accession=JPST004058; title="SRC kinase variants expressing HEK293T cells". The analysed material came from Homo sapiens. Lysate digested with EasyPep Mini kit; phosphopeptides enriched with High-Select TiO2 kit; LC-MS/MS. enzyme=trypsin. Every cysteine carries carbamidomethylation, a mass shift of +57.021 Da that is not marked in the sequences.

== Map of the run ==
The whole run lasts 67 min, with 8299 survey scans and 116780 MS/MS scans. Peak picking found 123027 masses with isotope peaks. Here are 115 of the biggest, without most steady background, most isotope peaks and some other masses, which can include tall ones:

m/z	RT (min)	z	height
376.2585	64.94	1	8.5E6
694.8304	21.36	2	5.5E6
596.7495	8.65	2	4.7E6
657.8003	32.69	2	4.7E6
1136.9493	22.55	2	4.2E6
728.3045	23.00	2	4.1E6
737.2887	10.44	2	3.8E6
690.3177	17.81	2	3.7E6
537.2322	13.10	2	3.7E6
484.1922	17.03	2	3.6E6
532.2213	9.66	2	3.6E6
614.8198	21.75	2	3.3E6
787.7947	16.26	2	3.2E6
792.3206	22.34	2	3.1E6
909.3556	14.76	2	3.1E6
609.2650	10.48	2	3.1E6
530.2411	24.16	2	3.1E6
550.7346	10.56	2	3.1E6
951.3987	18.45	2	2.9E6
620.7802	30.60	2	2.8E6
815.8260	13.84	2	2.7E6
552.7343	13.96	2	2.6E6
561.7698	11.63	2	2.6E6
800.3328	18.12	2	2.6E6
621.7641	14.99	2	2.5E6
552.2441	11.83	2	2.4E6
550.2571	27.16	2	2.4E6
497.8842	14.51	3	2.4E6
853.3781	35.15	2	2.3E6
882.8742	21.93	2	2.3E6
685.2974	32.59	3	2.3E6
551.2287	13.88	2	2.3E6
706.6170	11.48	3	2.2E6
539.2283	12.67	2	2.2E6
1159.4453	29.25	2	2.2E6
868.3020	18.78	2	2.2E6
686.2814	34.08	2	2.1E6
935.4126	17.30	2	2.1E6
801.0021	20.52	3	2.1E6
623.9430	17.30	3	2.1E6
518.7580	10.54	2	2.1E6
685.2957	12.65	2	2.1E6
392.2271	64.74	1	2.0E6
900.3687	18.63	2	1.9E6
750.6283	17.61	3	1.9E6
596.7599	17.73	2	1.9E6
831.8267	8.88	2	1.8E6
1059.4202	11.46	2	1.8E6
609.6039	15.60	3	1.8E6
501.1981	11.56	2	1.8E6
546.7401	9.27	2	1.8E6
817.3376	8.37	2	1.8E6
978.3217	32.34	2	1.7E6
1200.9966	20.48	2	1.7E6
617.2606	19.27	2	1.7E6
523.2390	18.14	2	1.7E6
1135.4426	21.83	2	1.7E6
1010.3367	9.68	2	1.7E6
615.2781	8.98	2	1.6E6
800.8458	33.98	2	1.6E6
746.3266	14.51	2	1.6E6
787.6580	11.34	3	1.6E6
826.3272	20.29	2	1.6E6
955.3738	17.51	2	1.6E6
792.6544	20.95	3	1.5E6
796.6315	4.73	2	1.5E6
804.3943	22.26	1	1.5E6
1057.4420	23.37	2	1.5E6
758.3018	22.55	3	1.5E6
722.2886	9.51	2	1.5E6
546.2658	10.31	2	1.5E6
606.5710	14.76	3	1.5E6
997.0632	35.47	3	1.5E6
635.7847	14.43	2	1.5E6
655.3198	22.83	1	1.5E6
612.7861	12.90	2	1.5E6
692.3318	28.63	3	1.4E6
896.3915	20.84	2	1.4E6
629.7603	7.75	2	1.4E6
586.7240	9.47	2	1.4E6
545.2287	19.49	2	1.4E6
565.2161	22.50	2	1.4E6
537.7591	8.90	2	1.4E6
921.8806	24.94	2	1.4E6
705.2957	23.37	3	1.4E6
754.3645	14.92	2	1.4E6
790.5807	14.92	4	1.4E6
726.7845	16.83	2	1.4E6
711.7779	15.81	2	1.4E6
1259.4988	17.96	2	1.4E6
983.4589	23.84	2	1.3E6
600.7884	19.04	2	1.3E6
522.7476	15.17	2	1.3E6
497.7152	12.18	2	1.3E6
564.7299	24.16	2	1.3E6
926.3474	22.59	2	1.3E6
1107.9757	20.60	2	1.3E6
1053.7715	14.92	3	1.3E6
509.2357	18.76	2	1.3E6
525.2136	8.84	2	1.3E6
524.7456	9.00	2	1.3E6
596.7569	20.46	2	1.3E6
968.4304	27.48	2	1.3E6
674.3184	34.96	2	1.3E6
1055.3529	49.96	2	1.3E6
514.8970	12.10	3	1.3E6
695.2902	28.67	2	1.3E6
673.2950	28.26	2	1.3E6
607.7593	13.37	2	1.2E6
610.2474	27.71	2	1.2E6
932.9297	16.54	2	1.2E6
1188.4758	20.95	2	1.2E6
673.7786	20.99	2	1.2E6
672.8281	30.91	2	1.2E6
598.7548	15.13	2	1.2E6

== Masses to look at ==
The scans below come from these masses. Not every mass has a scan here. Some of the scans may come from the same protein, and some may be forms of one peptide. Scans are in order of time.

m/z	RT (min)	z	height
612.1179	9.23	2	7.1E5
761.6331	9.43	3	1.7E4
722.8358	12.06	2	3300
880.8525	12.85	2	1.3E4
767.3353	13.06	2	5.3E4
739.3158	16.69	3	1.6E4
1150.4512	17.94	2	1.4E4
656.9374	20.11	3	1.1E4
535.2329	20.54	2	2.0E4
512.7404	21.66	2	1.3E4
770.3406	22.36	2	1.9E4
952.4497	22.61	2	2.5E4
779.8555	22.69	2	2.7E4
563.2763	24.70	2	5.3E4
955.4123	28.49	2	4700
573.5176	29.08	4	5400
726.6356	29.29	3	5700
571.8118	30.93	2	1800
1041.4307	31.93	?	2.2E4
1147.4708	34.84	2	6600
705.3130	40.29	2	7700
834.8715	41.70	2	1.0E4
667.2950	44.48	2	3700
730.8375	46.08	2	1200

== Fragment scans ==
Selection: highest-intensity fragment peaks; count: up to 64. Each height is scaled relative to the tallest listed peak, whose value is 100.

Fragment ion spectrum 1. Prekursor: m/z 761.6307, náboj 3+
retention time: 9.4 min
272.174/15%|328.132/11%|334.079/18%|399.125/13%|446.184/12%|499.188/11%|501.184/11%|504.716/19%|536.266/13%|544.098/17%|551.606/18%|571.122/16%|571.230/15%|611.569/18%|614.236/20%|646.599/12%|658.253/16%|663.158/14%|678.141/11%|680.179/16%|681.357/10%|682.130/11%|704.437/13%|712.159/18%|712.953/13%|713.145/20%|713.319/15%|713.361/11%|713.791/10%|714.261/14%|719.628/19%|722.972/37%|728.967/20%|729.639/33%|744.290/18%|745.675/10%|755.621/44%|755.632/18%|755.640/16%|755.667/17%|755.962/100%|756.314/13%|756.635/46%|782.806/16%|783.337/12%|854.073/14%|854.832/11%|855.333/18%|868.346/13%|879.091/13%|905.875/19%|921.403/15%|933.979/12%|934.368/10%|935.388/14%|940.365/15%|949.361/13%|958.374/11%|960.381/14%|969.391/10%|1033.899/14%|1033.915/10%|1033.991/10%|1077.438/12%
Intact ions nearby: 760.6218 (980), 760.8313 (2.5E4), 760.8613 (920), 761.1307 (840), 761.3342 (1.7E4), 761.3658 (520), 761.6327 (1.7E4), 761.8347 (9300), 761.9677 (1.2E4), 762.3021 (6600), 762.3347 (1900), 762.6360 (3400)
Annotated peaks:
mz,ion
272.174,y2+
614.236,b7-H2O+
646.599,y18+++
728.967,prec-H3PO4+++
755.632,prec-H2O+++
755.962,prec-NH3+++
782.806,y13++
854.832,y15++
855.333,y15++ isotope
960.381,y18-H2O++
969.391,y18++
1033.899,y19++
1077.438,y20++
Interpretation: ESEAGTGSSEHEDGEREGS[+79.9663]PR
Estimated confidence: medium
Also possible: ESEAGTGSS[+79.9663]EHEDGEREGSPR (very low)
Same sequence; the site is what is uncertain.

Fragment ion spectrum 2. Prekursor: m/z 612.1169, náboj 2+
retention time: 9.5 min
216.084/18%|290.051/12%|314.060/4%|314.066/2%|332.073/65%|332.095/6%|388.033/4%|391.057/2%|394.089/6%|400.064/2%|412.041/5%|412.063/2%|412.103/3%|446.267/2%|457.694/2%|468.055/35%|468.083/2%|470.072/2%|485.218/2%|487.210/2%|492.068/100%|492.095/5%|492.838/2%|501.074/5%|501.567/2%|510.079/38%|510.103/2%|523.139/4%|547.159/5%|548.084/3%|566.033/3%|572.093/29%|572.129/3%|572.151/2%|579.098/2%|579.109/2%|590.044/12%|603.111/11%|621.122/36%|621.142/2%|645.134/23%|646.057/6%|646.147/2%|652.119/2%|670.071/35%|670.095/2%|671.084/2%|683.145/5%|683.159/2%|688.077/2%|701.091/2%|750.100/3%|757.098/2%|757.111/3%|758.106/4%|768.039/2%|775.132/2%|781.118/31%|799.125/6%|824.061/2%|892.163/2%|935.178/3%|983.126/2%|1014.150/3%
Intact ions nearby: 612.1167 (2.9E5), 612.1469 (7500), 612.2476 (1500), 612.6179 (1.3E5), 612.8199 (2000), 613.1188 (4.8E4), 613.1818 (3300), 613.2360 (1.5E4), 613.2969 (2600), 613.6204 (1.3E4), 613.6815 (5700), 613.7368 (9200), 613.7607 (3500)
Annotated peaks: none
Interpretation: unknown

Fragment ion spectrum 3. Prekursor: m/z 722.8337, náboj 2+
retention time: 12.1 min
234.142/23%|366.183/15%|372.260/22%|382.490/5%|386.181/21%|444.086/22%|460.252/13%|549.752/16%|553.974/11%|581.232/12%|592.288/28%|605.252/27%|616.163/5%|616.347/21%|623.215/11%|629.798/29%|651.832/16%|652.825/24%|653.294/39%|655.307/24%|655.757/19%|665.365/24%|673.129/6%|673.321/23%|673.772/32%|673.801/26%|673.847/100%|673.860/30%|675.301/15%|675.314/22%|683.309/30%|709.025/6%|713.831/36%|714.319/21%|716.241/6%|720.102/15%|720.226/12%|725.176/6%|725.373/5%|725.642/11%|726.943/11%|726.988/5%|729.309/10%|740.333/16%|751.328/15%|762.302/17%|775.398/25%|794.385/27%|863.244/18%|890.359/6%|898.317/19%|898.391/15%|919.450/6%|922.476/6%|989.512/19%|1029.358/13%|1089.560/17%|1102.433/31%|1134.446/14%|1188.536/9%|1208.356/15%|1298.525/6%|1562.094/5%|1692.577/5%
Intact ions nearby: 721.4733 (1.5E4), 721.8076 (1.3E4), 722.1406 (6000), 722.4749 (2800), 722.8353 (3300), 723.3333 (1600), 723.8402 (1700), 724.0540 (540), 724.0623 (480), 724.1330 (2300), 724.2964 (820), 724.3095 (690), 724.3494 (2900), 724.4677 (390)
Annotated peaks:
mz,ion
673.847,prec-H3PO4++
713.831,prec-H2O++
714.319,prec-NH3++
740.333,y6+
898.391,y8+
1089.560,y11-H3PO4+
1102.433,b10+
Interpretation: KETTSGTS[+79.9663]TEPVK
Estimated confidence: low
Also possible: KETTSGTST[+79.9663]EPVK (very low); KETTSGT[+79.9663]STEPVK (very low); KETTS[+79.9663]GTSTEPVK (very low)
Same sequence; the site is what is uncertain.

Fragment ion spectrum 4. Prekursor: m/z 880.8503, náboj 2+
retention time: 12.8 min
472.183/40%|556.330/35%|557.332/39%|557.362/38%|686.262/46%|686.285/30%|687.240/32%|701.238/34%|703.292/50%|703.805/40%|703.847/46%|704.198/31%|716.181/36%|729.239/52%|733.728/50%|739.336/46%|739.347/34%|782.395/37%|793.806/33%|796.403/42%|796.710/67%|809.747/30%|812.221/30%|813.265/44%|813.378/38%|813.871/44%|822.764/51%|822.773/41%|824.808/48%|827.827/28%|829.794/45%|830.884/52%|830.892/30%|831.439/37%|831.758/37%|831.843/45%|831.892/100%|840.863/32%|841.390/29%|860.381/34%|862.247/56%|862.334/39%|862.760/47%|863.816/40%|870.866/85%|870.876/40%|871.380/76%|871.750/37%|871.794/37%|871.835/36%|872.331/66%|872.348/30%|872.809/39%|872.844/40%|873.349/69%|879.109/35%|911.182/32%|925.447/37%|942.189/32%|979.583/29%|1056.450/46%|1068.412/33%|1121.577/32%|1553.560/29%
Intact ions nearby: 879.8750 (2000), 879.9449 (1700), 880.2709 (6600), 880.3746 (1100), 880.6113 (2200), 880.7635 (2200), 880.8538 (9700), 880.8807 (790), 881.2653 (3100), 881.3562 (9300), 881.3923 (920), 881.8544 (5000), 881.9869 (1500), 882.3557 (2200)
Annotated peaks:
mz,ion
687.240,b5+
871.835,prec-H2O++
872.331,prec-NH3++
1056.450,y8-H2O+
Interpretation: LY[+79.9663]NSEES[+79.9663]RPYTNK
Estimated confidence: very low
Also possible: LYNSEES[+79.9663]RPY[+79.9663]TNK (very low); LYNSEES[+79.9663]RPYT[+79.9663]NK (very low)
Same sequence; the site is what is uncertain.

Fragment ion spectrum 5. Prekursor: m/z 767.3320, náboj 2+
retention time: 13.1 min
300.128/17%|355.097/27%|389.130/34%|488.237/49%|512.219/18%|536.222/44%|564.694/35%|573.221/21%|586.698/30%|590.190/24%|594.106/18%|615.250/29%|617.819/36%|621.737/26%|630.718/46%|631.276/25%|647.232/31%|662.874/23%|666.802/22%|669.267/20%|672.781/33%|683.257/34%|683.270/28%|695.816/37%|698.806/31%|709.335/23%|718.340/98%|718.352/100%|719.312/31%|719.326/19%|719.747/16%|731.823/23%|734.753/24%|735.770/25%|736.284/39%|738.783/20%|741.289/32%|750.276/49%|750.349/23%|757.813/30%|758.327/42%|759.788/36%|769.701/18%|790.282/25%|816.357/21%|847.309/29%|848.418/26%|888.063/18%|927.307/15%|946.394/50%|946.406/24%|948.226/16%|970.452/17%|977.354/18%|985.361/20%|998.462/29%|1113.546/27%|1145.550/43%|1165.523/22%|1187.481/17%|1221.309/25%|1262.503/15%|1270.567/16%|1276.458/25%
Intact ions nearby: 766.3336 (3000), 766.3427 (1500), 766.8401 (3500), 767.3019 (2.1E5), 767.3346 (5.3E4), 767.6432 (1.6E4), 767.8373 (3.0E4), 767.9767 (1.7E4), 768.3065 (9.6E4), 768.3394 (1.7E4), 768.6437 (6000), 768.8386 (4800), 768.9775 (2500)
Annotated peaks:
mz,ion
389.130,b4+
536.222,y4+
631.276,b13-H3PO4++
718.340,prec-H3PO4++
758.327,prec-H2O++
848.418,y8-H3PO4+
946.406,y8+
970.452,a10+
998.462,b10+
1145.550,y10+
1262.503,b12+
Interpretation: SDGEAKPEPSPS[+79.9663]PR
Estimated confidence: medium
Also possible: SDGEAKPEPS[+79.9663]PSPR (very low)
Same sequence; the site is what is uncertain.

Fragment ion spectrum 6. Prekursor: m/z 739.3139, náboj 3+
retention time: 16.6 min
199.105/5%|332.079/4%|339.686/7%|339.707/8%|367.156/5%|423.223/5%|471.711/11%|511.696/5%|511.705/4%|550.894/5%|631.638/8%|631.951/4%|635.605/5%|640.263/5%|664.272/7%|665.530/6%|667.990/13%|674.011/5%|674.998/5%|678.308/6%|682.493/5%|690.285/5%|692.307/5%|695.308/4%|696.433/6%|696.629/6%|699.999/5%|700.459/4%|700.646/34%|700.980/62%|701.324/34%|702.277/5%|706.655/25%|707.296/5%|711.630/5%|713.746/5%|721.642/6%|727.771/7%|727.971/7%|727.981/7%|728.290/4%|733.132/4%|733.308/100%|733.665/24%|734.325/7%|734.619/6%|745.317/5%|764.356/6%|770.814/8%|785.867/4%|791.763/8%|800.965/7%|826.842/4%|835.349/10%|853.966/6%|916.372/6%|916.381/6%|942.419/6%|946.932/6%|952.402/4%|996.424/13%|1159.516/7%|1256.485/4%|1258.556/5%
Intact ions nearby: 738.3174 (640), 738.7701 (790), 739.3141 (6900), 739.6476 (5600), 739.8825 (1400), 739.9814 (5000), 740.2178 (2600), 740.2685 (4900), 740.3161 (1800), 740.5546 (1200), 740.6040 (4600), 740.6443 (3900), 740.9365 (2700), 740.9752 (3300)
Annotated peaks:
mz,ion
199.105,a2+
339.686,y5++
367.156,b4-H2O+
471.711,y7++
678.308,y11-H3PO4++
706.655,prec-H3PO4+++
733.308,prec-H2O+++
745.317,b7-H2O+
770.814,y12++
785.867,y13-H3PO4++
916.381,y14++
942.419,y7+
1256.485,b11-H2O+
Interpretation: EPSAYQSSTRS[+79.9663]PS[+79.9663]PYSRR
Estimated confidence: low
Also possible: EPSAYQSSTRS[+79.9663]PSPY[+79.9663]SRR (very low); EPSAYQSS[+79.9663]TRSPS[+79.9663]PYSRR (very low); EPSAYQSST[+79.9663]RSPS[+79.9663]PYSRR (very low)
Same sequence; the site is what is uncertain.

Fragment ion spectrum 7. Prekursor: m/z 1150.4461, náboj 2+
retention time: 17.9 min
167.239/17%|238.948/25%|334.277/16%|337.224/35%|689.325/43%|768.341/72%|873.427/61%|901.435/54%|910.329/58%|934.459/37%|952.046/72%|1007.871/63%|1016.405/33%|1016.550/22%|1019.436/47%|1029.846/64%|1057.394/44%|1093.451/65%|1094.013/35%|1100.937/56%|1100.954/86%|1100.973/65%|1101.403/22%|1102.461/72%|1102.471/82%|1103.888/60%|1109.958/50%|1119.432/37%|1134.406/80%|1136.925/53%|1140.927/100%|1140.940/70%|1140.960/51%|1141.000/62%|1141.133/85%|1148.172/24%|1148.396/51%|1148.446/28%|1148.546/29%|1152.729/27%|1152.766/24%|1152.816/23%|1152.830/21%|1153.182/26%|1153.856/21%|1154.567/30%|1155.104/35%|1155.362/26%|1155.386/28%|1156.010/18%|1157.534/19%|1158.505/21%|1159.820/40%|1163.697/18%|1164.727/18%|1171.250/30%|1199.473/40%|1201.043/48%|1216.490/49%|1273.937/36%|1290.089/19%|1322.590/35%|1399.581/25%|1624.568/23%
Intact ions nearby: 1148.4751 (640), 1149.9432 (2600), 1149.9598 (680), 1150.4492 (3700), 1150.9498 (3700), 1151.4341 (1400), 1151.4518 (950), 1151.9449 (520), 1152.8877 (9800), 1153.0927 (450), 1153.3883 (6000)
Annotated peaks: none
Interpretation: not identified

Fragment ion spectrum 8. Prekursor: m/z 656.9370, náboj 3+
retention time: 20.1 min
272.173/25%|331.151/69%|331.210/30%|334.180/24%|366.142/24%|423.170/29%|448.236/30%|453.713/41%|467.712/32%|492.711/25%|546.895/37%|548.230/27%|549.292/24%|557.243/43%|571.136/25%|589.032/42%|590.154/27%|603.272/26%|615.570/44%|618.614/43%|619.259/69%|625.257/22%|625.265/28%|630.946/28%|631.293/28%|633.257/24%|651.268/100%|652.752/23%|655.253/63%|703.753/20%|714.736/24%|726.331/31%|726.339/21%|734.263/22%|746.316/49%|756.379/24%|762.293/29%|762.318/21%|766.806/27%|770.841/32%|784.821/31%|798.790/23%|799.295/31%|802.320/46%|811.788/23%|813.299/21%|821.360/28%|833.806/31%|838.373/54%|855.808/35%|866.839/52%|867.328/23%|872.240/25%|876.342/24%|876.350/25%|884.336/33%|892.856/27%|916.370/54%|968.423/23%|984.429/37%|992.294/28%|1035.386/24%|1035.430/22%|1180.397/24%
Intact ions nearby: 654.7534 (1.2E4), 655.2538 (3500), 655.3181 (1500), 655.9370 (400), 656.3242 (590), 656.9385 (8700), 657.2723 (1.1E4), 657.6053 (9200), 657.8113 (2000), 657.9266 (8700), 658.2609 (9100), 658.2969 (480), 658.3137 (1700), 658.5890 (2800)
Annotated peaks:
mz,ion
331.151,b6++
467.712,b8++
651.268,prec-NH3+++
746.316,y6+
756.379,b7-H2O+
766.806,y12++
802.320,y13++
833.806,b13++
866.839,y14++
916.370,y15++
1035.386,y8+
Interpretation: HVEAHSLCCEY[+79.9663]EAVGK
Estimated confidence: high

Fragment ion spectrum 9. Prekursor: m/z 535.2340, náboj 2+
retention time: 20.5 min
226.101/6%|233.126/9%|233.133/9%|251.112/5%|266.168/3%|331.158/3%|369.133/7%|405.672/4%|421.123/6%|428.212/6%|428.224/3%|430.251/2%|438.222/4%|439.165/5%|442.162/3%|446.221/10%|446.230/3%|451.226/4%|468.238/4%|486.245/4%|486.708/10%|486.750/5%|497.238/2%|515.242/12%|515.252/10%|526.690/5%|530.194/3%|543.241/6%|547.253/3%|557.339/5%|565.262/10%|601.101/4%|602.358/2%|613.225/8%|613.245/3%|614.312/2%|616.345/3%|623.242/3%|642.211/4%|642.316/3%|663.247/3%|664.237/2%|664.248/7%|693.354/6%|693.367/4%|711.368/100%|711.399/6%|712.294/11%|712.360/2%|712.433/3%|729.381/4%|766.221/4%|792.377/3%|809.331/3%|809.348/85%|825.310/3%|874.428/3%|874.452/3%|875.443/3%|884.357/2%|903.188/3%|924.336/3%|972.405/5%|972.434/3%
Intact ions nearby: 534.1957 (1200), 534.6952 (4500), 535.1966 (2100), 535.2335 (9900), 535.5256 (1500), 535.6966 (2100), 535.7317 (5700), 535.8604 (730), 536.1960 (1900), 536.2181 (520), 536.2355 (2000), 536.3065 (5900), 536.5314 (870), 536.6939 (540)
Annotated peaks:
mz,ion
233.126,a2+
331.158,y3-H2O+
428.212,y4-H2O+
446.221,y4+
486.245,prec-H3PO4++
486.708,y8++
486.750,prec-H3PO4++ isotope
515.242,y5-H3PO4+
613.225,y5+
614.312,y6-H3PO4+
711.368,y7-H3PO4+
712.294,y6+
809.348,y7+
874.428,y8-H3PO4+
972.405,y8+
Interpretation: PYPVS[+79.9663]PSDK
Estimated confidence: fairly high
Also possible: PYPVSPS[+79.9663]DK (very low)
Same sequence; the site is what is uncertain.

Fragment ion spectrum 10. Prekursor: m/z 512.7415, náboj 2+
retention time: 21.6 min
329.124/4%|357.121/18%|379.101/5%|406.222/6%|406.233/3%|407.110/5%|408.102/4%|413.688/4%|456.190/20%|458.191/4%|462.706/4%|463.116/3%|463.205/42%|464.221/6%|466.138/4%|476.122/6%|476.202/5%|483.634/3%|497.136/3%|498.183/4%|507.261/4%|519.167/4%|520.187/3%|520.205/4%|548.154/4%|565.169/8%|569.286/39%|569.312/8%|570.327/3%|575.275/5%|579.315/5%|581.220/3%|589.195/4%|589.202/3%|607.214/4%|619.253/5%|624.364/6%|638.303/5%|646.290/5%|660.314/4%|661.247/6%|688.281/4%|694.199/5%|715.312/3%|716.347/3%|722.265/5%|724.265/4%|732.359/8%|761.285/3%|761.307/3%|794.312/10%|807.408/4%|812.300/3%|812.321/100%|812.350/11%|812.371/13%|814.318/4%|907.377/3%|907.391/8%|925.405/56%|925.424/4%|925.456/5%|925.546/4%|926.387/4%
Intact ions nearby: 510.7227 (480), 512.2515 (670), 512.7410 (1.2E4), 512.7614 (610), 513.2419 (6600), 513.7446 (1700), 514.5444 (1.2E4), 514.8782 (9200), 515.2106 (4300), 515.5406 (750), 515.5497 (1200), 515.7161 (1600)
Annotated peaks:
mz,ion
329.124,int(LY[+79.9663]-CO)
357.121,int(LY[+79.9663])
406.233,y4+
456.190,b3+
463.205,y7++
520.187,int(LY[+79.9663]Y)
565.169,int(Y[+79.9663]YSA)
569.286,y5+
607.214,int(LY[+79.9663]YS)
619.253,b4+
688.281,b5-H2O+
794.312,y6-H2O+
812.321,y6+
907.391,y7-H2O+
925.405,y7+
Interpretation: VLY[+79.9663]YSATK
Estimated confidence: high

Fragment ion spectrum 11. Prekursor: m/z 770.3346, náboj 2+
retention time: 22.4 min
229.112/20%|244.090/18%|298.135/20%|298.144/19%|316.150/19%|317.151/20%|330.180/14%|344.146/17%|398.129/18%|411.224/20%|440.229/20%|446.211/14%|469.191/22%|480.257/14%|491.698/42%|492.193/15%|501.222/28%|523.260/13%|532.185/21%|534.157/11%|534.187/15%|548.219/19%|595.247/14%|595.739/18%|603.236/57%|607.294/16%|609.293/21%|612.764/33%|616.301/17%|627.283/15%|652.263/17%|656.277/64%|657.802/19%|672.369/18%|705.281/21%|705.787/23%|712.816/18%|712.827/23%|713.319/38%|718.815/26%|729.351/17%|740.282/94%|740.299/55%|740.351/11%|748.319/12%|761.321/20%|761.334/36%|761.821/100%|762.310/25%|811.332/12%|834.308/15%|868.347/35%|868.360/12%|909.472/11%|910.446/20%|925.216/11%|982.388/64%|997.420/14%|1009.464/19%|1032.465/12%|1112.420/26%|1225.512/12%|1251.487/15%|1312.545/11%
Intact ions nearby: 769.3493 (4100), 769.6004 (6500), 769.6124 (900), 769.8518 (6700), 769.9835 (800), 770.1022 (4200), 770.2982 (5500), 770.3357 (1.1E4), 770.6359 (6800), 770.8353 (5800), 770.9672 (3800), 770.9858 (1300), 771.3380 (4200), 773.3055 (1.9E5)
Annotated peaks:
mz,ion
298.144,b3-H2O+
316.150,b3+
411.224,b4-H2O+
491.698,y8++
532.185,y3+
603.236,y4+
612.764,y10++
656.277,y11++
712.816,y12++
729.351,b7+
740.282,y5+
761.334,prec-H2O++
761.821,prec-NH3++
811.332,y6+
868.347,y7+
982.388,y8+
1251.487,b11+
Interpretation: DLSLENGAHAY[+79.9663]NR
Estimated confidence: high

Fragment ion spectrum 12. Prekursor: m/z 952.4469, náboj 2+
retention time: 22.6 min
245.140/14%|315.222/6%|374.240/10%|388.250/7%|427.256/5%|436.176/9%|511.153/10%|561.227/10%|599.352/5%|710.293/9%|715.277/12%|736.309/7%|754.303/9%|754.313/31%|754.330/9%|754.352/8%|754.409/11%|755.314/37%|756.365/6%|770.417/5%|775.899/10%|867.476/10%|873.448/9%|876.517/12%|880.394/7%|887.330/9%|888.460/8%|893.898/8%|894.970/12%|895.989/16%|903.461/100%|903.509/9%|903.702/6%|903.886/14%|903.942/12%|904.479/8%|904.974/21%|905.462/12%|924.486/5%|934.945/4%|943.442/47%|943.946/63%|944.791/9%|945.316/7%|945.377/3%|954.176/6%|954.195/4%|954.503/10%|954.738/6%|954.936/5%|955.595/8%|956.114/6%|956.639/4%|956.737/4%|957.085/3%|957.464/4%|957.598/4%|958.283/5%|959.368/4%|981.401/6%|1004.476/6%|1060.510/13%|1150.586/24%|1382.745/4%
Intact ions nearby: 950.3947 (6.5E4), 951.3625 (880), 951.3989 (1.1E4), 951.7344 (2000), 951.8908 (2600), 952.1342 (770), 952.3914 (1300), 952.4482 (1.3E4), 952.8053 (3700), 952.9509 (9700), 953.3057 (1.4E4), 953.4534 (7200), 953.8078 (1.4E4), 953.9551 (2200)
Annotated peaks:
mz,ion
599.352,y5+
736.309,b6-H2O+
754.313,b6+
770.417,y7+
867.476,y8+
903.461,prec-H3PO4++
924.486,y9+
943.442,prec-H2O++
943.946,prec-NH3++
1150.586,y11+
Interpretation: RSS[+79.9663]ITEPEGPNGPNIQK
Estimated confidence: very low
Also possible: RS[+79.9663]SITEPEGPNGPNIQK (very low); RSSIT[+79.9663]EPEGPNGPNIQK (very low)
Same sequence; the site is what is uncertain.

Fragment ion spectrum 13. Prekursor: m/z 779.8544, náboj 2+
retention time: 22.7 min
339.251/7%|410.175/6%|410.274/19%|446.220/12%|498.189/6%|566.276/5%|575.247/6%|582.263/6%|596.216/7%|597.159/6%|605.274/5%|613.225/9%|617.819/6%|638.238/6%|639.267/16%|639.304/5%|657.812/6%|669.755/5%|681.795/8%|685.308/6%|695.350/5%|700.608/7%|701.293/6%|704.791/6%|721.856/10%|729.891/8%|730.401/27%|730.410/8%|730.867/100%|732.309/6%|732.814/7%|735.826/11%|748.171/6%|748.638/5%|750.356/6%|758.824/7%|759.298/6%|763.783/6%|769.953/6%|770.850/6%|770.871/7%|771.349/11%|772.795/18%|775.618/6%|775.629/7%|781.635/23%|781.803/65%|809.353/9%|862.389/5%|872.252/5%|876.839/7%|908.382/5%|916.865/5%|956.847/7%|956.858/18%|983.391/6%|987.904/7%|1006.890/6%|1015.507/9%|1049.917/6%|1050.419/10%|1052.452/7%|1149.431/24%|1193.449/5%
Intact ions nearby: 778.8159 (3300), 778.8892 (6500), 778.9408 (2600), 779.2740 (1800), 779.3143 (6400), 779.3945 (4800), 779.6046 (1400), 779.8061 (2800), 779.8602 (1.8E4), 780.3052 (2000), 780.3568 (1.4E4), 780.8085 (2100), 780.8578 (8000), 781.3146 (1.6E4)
Against scan 9, the neutral mass is about 489.24 Da heavier. The peaks in common include that scan's y4+, y5+ and y7+.
Annotated peaks:
mz,ion
410.274,b4+
446.220,y4+
613.225,y5+
639.267,y10++
657.812,b12-H3PO4++
695.350,y12-H3PO4++
730.867,prec-H3PO4++
735.826,y12-NH3++
750.356,b6+
770.850,prec-H2O++
771.349,prec-NH3++
809.353,y7+
1015.507,b9-H3PO4+
1149.431,y9+
Interpretation: APLKPY[+79.9663]PVS[+79.9663]PSDK
Estimated confidence: fairly high

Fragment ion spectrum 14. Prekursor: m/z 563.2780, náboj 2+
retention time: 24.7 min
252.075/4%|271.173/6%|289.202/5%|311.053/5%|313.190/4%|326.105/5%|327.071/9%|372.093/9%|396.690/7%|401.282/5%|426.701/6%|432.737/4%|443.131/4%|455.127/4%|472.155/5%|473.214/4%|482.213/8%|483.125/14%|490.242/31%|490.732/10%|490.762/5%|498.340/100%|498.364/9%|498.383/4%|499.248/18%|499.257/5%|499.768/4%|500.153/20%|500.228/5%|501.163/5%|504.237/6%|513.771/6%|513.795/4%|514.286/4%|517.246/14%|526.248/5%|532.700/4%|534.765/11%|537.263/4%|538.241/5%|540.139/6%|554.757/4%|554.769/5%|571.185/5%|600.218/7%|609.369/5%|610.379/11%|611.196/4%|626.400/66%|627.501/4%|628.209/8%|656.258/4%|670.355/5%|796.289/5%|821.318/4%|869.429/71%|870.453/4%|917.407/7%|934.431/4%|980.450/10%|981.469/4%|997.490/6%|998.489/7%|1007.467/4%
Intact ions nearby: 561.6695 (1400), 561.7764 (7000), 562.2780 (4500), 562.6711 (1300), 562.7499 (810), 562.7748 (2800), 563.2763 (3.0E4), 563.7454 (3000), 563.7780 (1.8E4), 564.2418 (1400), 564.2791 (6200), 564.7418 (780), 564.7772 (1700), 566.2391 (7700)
Annotated peaks:
mz,ion
271.173,y2-NH3+
372.093,int(QY[+79.9663])
401.282,y3+
426.701,y6-NH3++
443.131,int(AQY[+79.9663])
483.125,b4-NH3+
490.732,y7-NH3++
498.340,y4+
499.248,y7++
500.153,b4+
514.286,prec-H3PO4++
526.248,y8-NH3++
534.765,y8++
554.769,prec-NH3++
600.218,a5+
609.369,y5-NH3+
611.196,b5-NH3+
626.400,y5+
628.209,b5+
821.318,b7-NH3+
869.429,y6+
980.450,y7-NH3+
997.490,y7+
998.489,y7+ isotope
Interpretation: GAQY[+79.9663]QPILR
Estimated confidence: high

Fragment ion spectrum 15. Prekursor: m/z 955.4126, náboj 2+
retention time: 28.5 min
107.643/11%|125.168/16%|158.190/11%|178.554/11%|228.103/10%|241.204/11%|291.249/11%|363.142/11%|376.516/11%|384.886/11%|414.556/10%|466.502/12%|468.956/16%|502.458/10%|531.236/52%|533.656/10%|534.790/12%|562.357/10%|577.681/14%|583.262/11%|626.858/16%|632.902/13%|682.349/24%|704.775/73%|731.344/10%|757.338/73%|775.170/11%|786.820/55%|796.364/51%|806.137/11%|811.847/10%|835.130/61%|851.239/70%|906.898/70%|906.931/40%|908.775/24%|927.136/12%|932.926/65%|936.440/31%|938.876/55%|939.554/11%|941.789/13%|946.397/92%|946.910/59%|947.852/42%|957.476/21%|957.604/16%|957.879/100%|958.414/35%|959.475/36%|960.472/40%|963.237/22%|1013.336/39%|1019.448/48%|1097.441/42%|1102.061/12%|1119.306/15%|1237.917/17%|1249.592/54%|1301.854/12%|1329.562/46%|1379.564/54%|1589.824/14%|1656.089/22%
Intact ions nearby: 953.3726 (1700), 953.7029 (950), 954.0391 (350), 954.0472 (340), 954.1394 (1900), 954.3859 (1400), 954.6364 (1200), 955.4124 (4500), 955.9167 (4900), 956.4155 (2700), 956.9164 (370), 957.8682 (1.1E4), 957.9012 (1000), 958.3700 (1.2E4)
Annotated peaks:
mz,ion
531.236,y3+
757.338,y5+
796.364,b6+
946.397,prec-H2O++
946.910,prec-NH3++
1097.441,y8-NH3+
1379.564,b11+
Interpretation: YFDRVDENNPEY[+79.9663]LR
Estimated confidence: low

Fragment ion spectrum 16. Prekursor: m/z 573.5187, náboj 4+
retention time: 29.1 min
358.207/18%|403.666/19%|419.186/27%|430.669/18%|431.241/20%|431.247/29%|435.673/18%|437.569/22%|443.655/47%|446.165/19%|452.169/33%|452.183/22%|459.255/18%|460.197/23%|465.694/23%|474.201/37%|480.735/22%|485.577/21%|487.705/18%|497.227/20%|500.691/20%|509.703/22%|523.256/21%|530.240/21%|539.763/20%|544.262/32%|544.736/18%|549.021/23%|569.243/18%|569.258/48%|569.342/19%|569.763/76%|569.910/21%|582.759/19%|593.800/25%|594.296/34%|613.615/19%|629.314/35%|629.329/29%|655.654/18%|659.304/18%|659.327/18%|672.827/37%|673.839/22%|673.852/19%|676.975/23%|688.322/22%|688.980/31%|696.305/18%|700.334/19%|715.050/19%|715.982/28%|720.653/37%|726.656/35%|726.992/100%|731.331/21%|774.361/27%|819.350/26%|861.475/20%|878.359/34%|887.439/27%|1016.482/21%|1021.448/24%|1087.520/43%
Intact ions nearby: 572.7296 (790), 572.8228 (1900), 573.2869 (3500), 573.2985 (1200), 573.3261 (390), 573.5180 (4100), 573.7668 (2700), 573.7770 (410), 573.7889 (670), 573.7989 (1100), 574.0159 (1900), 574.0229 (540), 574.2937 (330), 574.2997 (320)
Annotated peaks:
mz,ion
465.694,b8-NH3++
474.201,b8++
544.262,y8++
549.021,prec-H3PO4++++
569.258,prec-NH3++++
593.800,y9++
613.615,y15+++
629.314,y10++
659.304,y16+++
659.327,y4+
672.827,y11++
688.322,y17+++
726.656,y18+++
774.361,y5+
819.350,b7+
887.439,y6+
1016.482,y7+
1087.520,y8+
Interpretation: IDSHHDNQSAVAELDRLY[+79.9663]K
Estimated confidence: high

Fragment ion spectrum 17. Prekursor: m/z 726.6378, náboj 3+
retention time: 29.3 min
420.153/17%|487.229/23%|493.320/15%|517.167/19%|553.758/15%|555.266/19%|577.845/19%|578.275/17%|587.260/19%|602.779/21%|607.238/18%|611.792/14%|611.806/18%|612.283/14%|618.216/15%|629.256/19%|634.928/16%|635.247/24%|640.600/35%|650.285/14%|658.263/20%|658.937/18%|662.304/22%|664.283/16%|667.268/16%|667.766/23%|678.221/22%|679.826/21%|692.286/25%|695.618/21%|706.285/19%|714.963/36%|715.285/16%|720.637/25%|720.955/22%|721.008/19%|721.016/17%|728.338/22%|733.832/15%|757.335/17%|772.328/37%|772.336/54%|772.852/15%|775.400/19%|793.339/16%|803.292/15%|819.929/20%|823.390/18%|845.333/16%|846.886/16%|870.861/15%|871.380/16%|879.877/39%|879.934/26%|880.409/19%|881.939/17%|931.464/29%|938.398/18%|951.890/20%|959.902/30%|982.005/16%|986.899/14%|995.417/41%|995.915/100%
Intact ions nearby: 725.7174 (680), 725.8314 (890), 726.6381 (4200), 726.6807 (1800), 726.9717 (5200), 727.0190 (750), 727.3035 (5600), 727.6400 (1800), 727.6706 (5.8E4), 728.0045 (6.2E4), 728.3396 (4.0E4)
Annotated peaks:
mz,ion
420.153,b4+
517.167,b5-NH3+
618.216,b6-NH3+
635.247,b6+
658.263,y10-H2O++
667.268,y10++
667.766,y10++ isotope
715.285,b7-NH3+
720.637,prec-H2O+++
720.955,prec-NH3+++
772.336,y12++
871.380,y14-NH3++
879.877,y14++
959.902,y15++
986.899,y16-NH3++
995.417,y16++
Interpretation: STACNTPLSNFESHQNY[+79.9663]K
Estimated confidence: low
Also possible: STACNTPLSNFES[+79.9663]HQNYK (very low)
Same sequence; the site is what is uncertain.

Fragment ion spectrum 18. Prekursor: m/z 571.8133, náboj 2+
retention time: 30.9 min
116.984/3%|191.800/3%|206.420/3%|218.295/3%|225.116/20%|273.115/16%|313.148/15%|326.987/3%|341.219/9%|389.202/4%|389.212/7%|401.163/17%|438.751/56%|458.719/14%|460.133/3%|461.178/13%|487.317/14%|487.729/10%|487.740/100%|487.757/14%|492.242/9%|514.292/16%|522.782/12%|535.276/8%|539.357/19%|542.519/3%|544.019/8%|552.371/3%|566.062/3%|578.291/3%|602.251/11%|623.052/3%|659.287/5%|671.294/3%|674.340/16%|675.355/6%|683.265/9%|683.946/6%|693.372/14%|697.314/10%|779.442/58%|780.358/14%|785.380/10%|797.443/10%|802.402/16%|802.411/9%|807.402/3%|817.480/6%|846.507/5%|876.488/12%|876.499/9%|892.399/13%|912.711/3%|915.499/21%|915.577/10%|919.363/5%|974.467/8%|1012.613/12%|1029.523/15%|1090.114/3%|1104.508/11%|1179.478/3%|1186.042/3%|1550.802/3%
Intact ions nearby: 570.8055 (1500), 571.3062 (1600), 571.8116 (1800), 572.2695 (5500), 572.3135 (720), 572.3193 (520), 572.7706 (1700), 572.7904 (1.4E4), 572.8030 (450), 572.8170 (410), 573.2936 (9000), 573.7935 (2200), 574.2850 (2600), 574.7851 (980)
Annotated peaks:
mz,ion
273.115,y2-NH3+
341.219,b3+
389.212,y3+
674.340,y6+
785.380,y7-NH3+
802.402,y7+
915.499,y8+
1029.523,y9+
Interpretation: INLQGDIVDR
Estimated confidence: fairly high

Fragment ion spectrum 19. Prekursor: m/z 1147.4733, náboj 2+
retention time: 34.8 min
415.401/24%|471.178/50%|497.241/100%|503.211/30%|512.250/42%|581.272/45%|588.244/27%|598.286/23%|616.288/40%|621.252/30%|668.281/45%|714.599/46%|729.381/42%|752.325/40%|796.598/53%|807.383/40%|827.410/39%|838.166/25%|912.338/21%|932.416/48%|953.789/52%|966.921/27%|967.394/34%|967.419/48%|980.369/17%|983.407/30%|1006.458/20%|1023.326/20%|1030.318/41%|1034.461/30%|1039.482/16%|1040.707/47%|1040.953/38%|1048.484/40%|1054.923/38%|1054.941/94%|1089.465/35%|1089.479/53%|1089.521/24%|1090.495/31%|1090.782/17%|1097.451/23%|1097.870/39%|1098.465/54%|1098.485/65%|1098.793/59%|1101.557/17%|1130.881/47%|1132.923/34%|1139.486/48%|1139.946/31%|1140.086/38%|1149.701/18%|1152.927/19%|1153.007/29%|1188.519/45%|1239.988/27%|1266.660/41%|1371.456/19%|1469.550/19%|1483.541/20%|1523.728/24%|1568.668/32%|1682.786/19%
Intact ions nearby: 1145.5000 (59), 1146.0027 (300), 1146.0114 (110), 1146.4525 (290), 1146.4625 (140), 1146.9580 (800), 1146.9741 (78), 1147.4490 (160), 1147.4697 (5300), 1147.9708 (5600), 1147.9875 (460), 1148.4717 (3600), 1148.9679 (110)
Annotated peaks: none
Interpretation: no confident match

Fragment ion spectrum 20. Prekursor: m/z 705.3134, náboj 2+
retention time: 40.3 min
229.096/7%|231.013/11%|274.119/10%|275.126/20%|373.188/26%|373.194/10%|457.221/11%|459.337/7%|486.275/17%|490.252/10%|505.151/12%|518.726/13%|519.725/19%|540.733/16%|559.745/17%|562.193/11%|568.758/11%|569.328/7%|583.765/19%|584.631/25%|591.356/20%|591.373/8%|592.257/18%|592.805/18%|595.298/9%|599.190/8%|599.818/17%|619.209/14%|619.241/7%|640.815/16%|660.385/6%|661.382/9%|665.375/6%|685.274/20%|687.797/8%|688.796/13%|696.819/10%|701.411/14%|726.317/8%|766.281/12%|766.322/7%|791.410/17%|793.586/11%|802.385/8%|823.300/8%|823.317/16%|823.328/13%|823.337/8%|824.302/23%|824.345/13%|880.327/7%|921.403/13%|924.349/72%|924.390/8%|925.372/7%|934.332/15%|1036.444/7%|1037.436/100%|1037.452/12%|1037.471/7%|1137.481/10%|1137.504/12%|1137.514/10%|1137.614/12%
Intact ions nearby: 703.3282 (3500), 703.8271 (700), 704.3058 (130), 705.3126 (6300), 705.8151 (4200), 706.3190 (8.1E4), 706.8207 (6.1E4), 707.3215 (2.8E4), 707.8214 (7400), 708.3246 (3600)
Annotated peaks:
mz,ion
274.119,b2+
373.188,b3+
486.275,b4+
505.151,int(FGGY[+79.9663])
559.745,y10-H2O++
562.193,y4+
568.758,y10++
619.209,y5+
766.281,y6+
791.410,b7+
823.300,y7+
924.349,y8+
1037.436,y9+
Interpretation: CLVLTGFGGY[+79.9663]DK
Estimated confidence: high

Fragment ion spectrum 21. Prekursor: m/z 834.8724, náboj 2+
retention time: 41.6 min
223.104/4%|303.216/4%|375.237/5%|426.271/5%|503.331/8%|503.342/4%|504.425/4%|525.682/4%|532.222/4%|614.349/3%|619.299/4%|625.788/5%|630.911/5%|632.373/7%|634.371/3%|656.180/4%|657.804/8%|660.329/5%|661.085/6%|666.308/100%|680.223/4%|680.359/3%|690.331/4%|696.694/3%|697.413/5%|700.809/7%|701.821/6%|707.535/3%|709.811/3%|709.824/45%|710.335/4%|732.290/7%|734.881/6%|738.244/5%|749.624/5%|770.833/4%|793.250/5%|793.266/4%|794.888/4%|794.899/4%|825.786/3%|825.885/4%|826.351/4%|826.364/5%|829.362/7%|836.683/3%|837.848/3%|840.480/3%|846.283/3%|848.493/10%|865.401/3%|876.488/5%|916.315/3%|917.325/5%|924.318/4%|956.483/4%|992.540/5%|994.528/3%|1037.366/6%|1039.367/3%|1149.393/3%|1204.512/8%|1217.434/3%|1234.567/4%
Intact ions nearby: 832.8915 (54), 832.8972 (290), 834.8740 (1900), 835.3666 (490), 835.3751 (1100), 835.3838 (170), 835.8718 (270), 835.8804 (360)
Annotated peaks:
mz,ion
223.104,a2+
303.216,y2+
503.331,y4+
632.373,y5+
657.804,y10-NH3++
666.308,y10++
700.809,y11-H2O++
709.824,y11++
793.250,b6+
826.351,prec-NH3++
876.488,y7+
1037.366,b8+
1234.567,y9+
Interpretation: SYSPY[+79.9663]DMLESIRK
Estimated confidence: high

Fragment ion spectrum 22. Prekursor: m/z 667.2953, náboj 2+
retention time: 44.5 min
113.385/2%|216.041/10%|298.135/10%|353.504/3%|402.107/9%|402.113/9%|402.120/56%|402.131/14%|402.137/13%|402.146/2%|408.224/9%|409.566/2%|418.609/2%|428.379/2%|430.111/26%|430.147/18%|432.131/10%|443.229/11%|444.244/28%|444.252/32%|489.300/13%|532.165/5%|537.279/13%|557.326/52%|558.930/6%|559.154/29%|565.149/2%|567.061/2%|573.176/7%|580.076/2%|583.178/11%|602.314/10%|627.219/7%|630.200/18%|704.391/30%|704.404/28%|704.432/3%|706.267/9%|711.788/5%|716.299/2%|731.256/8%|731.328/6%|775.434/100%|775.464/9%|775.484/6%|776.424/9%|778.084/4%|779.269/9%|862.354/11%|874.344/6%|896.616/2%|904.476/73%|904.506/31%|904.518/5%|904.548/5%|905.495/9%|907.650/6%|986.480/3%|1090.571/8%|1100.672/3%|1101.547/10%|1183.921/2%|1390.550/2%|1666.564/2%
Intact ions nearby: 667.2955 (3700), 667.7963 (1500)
Annotated peaks:
mz,ion
216.041,a1+
402.120,a2+
430.111,b2+
444.244,y4+
537.279,y9-NH3++
557.326,y5+
559.154,b3+
630.200,b4+
704.404,y6+
775.434,y7+
904.476,y8+
1090.571,y9+
Interpretation: Y[+79.9663]WEAFLPEAK
Estimated confidence: high

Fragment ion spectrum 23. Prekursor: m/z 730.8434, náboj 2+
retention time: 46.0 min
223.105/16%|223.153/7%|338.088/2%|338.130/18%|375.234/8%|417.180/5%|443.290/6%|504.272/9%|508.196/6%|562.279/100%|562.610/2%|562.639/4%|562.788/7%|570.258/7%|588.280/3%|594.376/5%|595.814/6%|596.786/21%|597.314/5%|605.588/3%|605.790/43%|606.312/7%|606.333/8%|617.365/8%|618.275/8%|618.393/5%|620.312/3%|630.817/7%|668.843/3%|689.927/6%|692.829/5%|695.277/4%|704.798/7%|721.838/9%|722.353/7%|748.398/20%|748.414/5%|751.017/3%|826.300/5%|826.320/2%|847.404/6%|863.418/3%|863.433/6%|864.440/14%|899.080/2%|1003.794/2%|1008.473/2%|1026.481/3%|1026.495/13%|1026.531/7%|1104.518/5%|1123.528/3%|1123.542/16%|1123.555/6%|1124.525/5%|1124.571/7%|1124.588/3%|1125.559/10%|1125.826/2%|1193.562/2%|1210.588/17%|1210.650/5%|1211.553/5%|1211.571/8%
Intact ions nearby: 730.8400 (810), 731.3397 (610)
Compared with scan 21, this peptide measures about 208.06 Da lighter. Shifted by that mass, divided by the ion's charge: that scan's y9+ to 1026.495 (y8+ here), y10++ to 562.279 (y9++ here), y11++ to 605.790 (y10++ here).
Annotated peaks:
mz,ion
223.105,a2+
338.130,b3+
375.234,y3+
417.180,b4-H2O+
504.272,y4+
562.279,y9++
596.786,y10-H2O++
605.790,y10++
617.365,y5+
695.277,b6-H2O+
721.838,prec-H2O++
748.398,y6+
826.300,b7-H2O+
863.433,y7+
1008.473,y8-H2O+
1026.495,y8+
1123.542,y9+
1193.562,y10-NH3+
1210.588,y10+
Interpretation: SYSPYDMLESIR
Estimated confidence: high

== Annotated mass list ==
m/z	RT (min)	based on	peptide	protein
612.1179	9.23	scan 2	unassigned	-
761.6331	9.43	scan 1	ESEAGTGSSEHEDGEREGS[+79.9663]PR (site uncertain)	DMXL2
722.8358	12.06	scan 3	KETTSGTS[+79.9663]TEPVK (only a guess)	CDK12, if the peptide is right
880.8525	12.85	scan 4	LY[+79.9663]NSEES[+79.9663]RPYTNK (only a guess)	CDK12, if the peptide is right
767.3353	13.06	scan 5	SDGEAKPEPSPS[+79.9663]PR (site uncertain)	DNMT1
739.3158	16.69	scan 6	EPSAYQSSTRS[+79.9663]PS[+79.9663]PYSRR (only a guess)	CDK12, if the peptide is right
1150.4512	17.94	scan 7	unassigned	-
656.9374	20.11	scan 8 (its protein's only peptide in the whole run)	HVEAHSLCCEY[+79.9663]EAVGK	HINFP (rests on one peptide)
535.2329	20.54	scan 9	PYPVS[+79.9663]PSDK (site uncertain)	IARS1
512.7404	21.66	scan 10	VLY[+79.9663]YSATK	DNMT1
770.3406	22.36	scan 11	DLSLENGAHAY[+79.9663]NR	DNMT1
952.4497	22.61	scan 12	RSS[+79.9663]ITEPEGPNGPNIQK (site uncertain)	TP53BP2
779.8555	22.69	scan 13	APLKPY[+79.9663]PVS[+79.9663]PSDK	IARS1
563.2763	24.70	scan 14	GAQY[+79.9663]QPILR	DNMT1
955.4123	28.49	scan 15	YFDRVDENNPEY[+79.9663]LR (uncertain)	ADD1, if the peptide is right
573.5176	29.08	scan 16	IDSHHDNQSAVAELDRLY[+79.9663]K	TP53BP2
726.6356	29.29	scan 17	STACNTPLSNFESHQNY[+79.9663]K (only a guess)	IARS1, if the peptide is right
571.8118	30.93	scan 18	INLQGDIVDR	ADD1
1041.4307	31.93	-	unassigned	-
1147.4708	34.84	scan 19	unassigned	-
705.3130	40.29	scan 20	CLVLTGFGGY[+79.9663]DK	VAT1
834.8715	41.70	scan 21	SYSPY[+79.9663]DMLESIRK	ANXA2 (or a close relative)
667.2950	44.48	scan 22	Y[+79.9663]WEAFLPEAK	SNX2 (or a close relative)
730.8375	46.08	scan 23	SYSPYDMLESIR	ANXA2 (or a close relative)

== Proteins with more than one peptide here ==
- Scans 5, 10, 11 and 14: 4 peptides of DNA (cytosine-5)-methyltransferase 1 (DNMT1, P26358). These scans cover residues 89-101, 143-156, 921-928 and 1402-1410 of its 1616 residues.
- Scans 9 and 13: 2 peptides of Isoleucine--tRNA ligase, cytoplasmic (IARS1, P41252). These scans cover residues 1039-1051 of its 1262 residues. Scan 17 may belong here too.
- Scans 12 and 16: 2 peptides of Apoptosis-stimulating of p53 protein 2 (TP53BP2, Q13625). These scans cover residues 250-268 and 735-751 of its 1128 residues.
- Scans 21 and 23: 2 peptides of Annexin A2 (ANXA2, P07355). These scans cover residues 234-246 of its 339 residues. Each could also come from a close relative.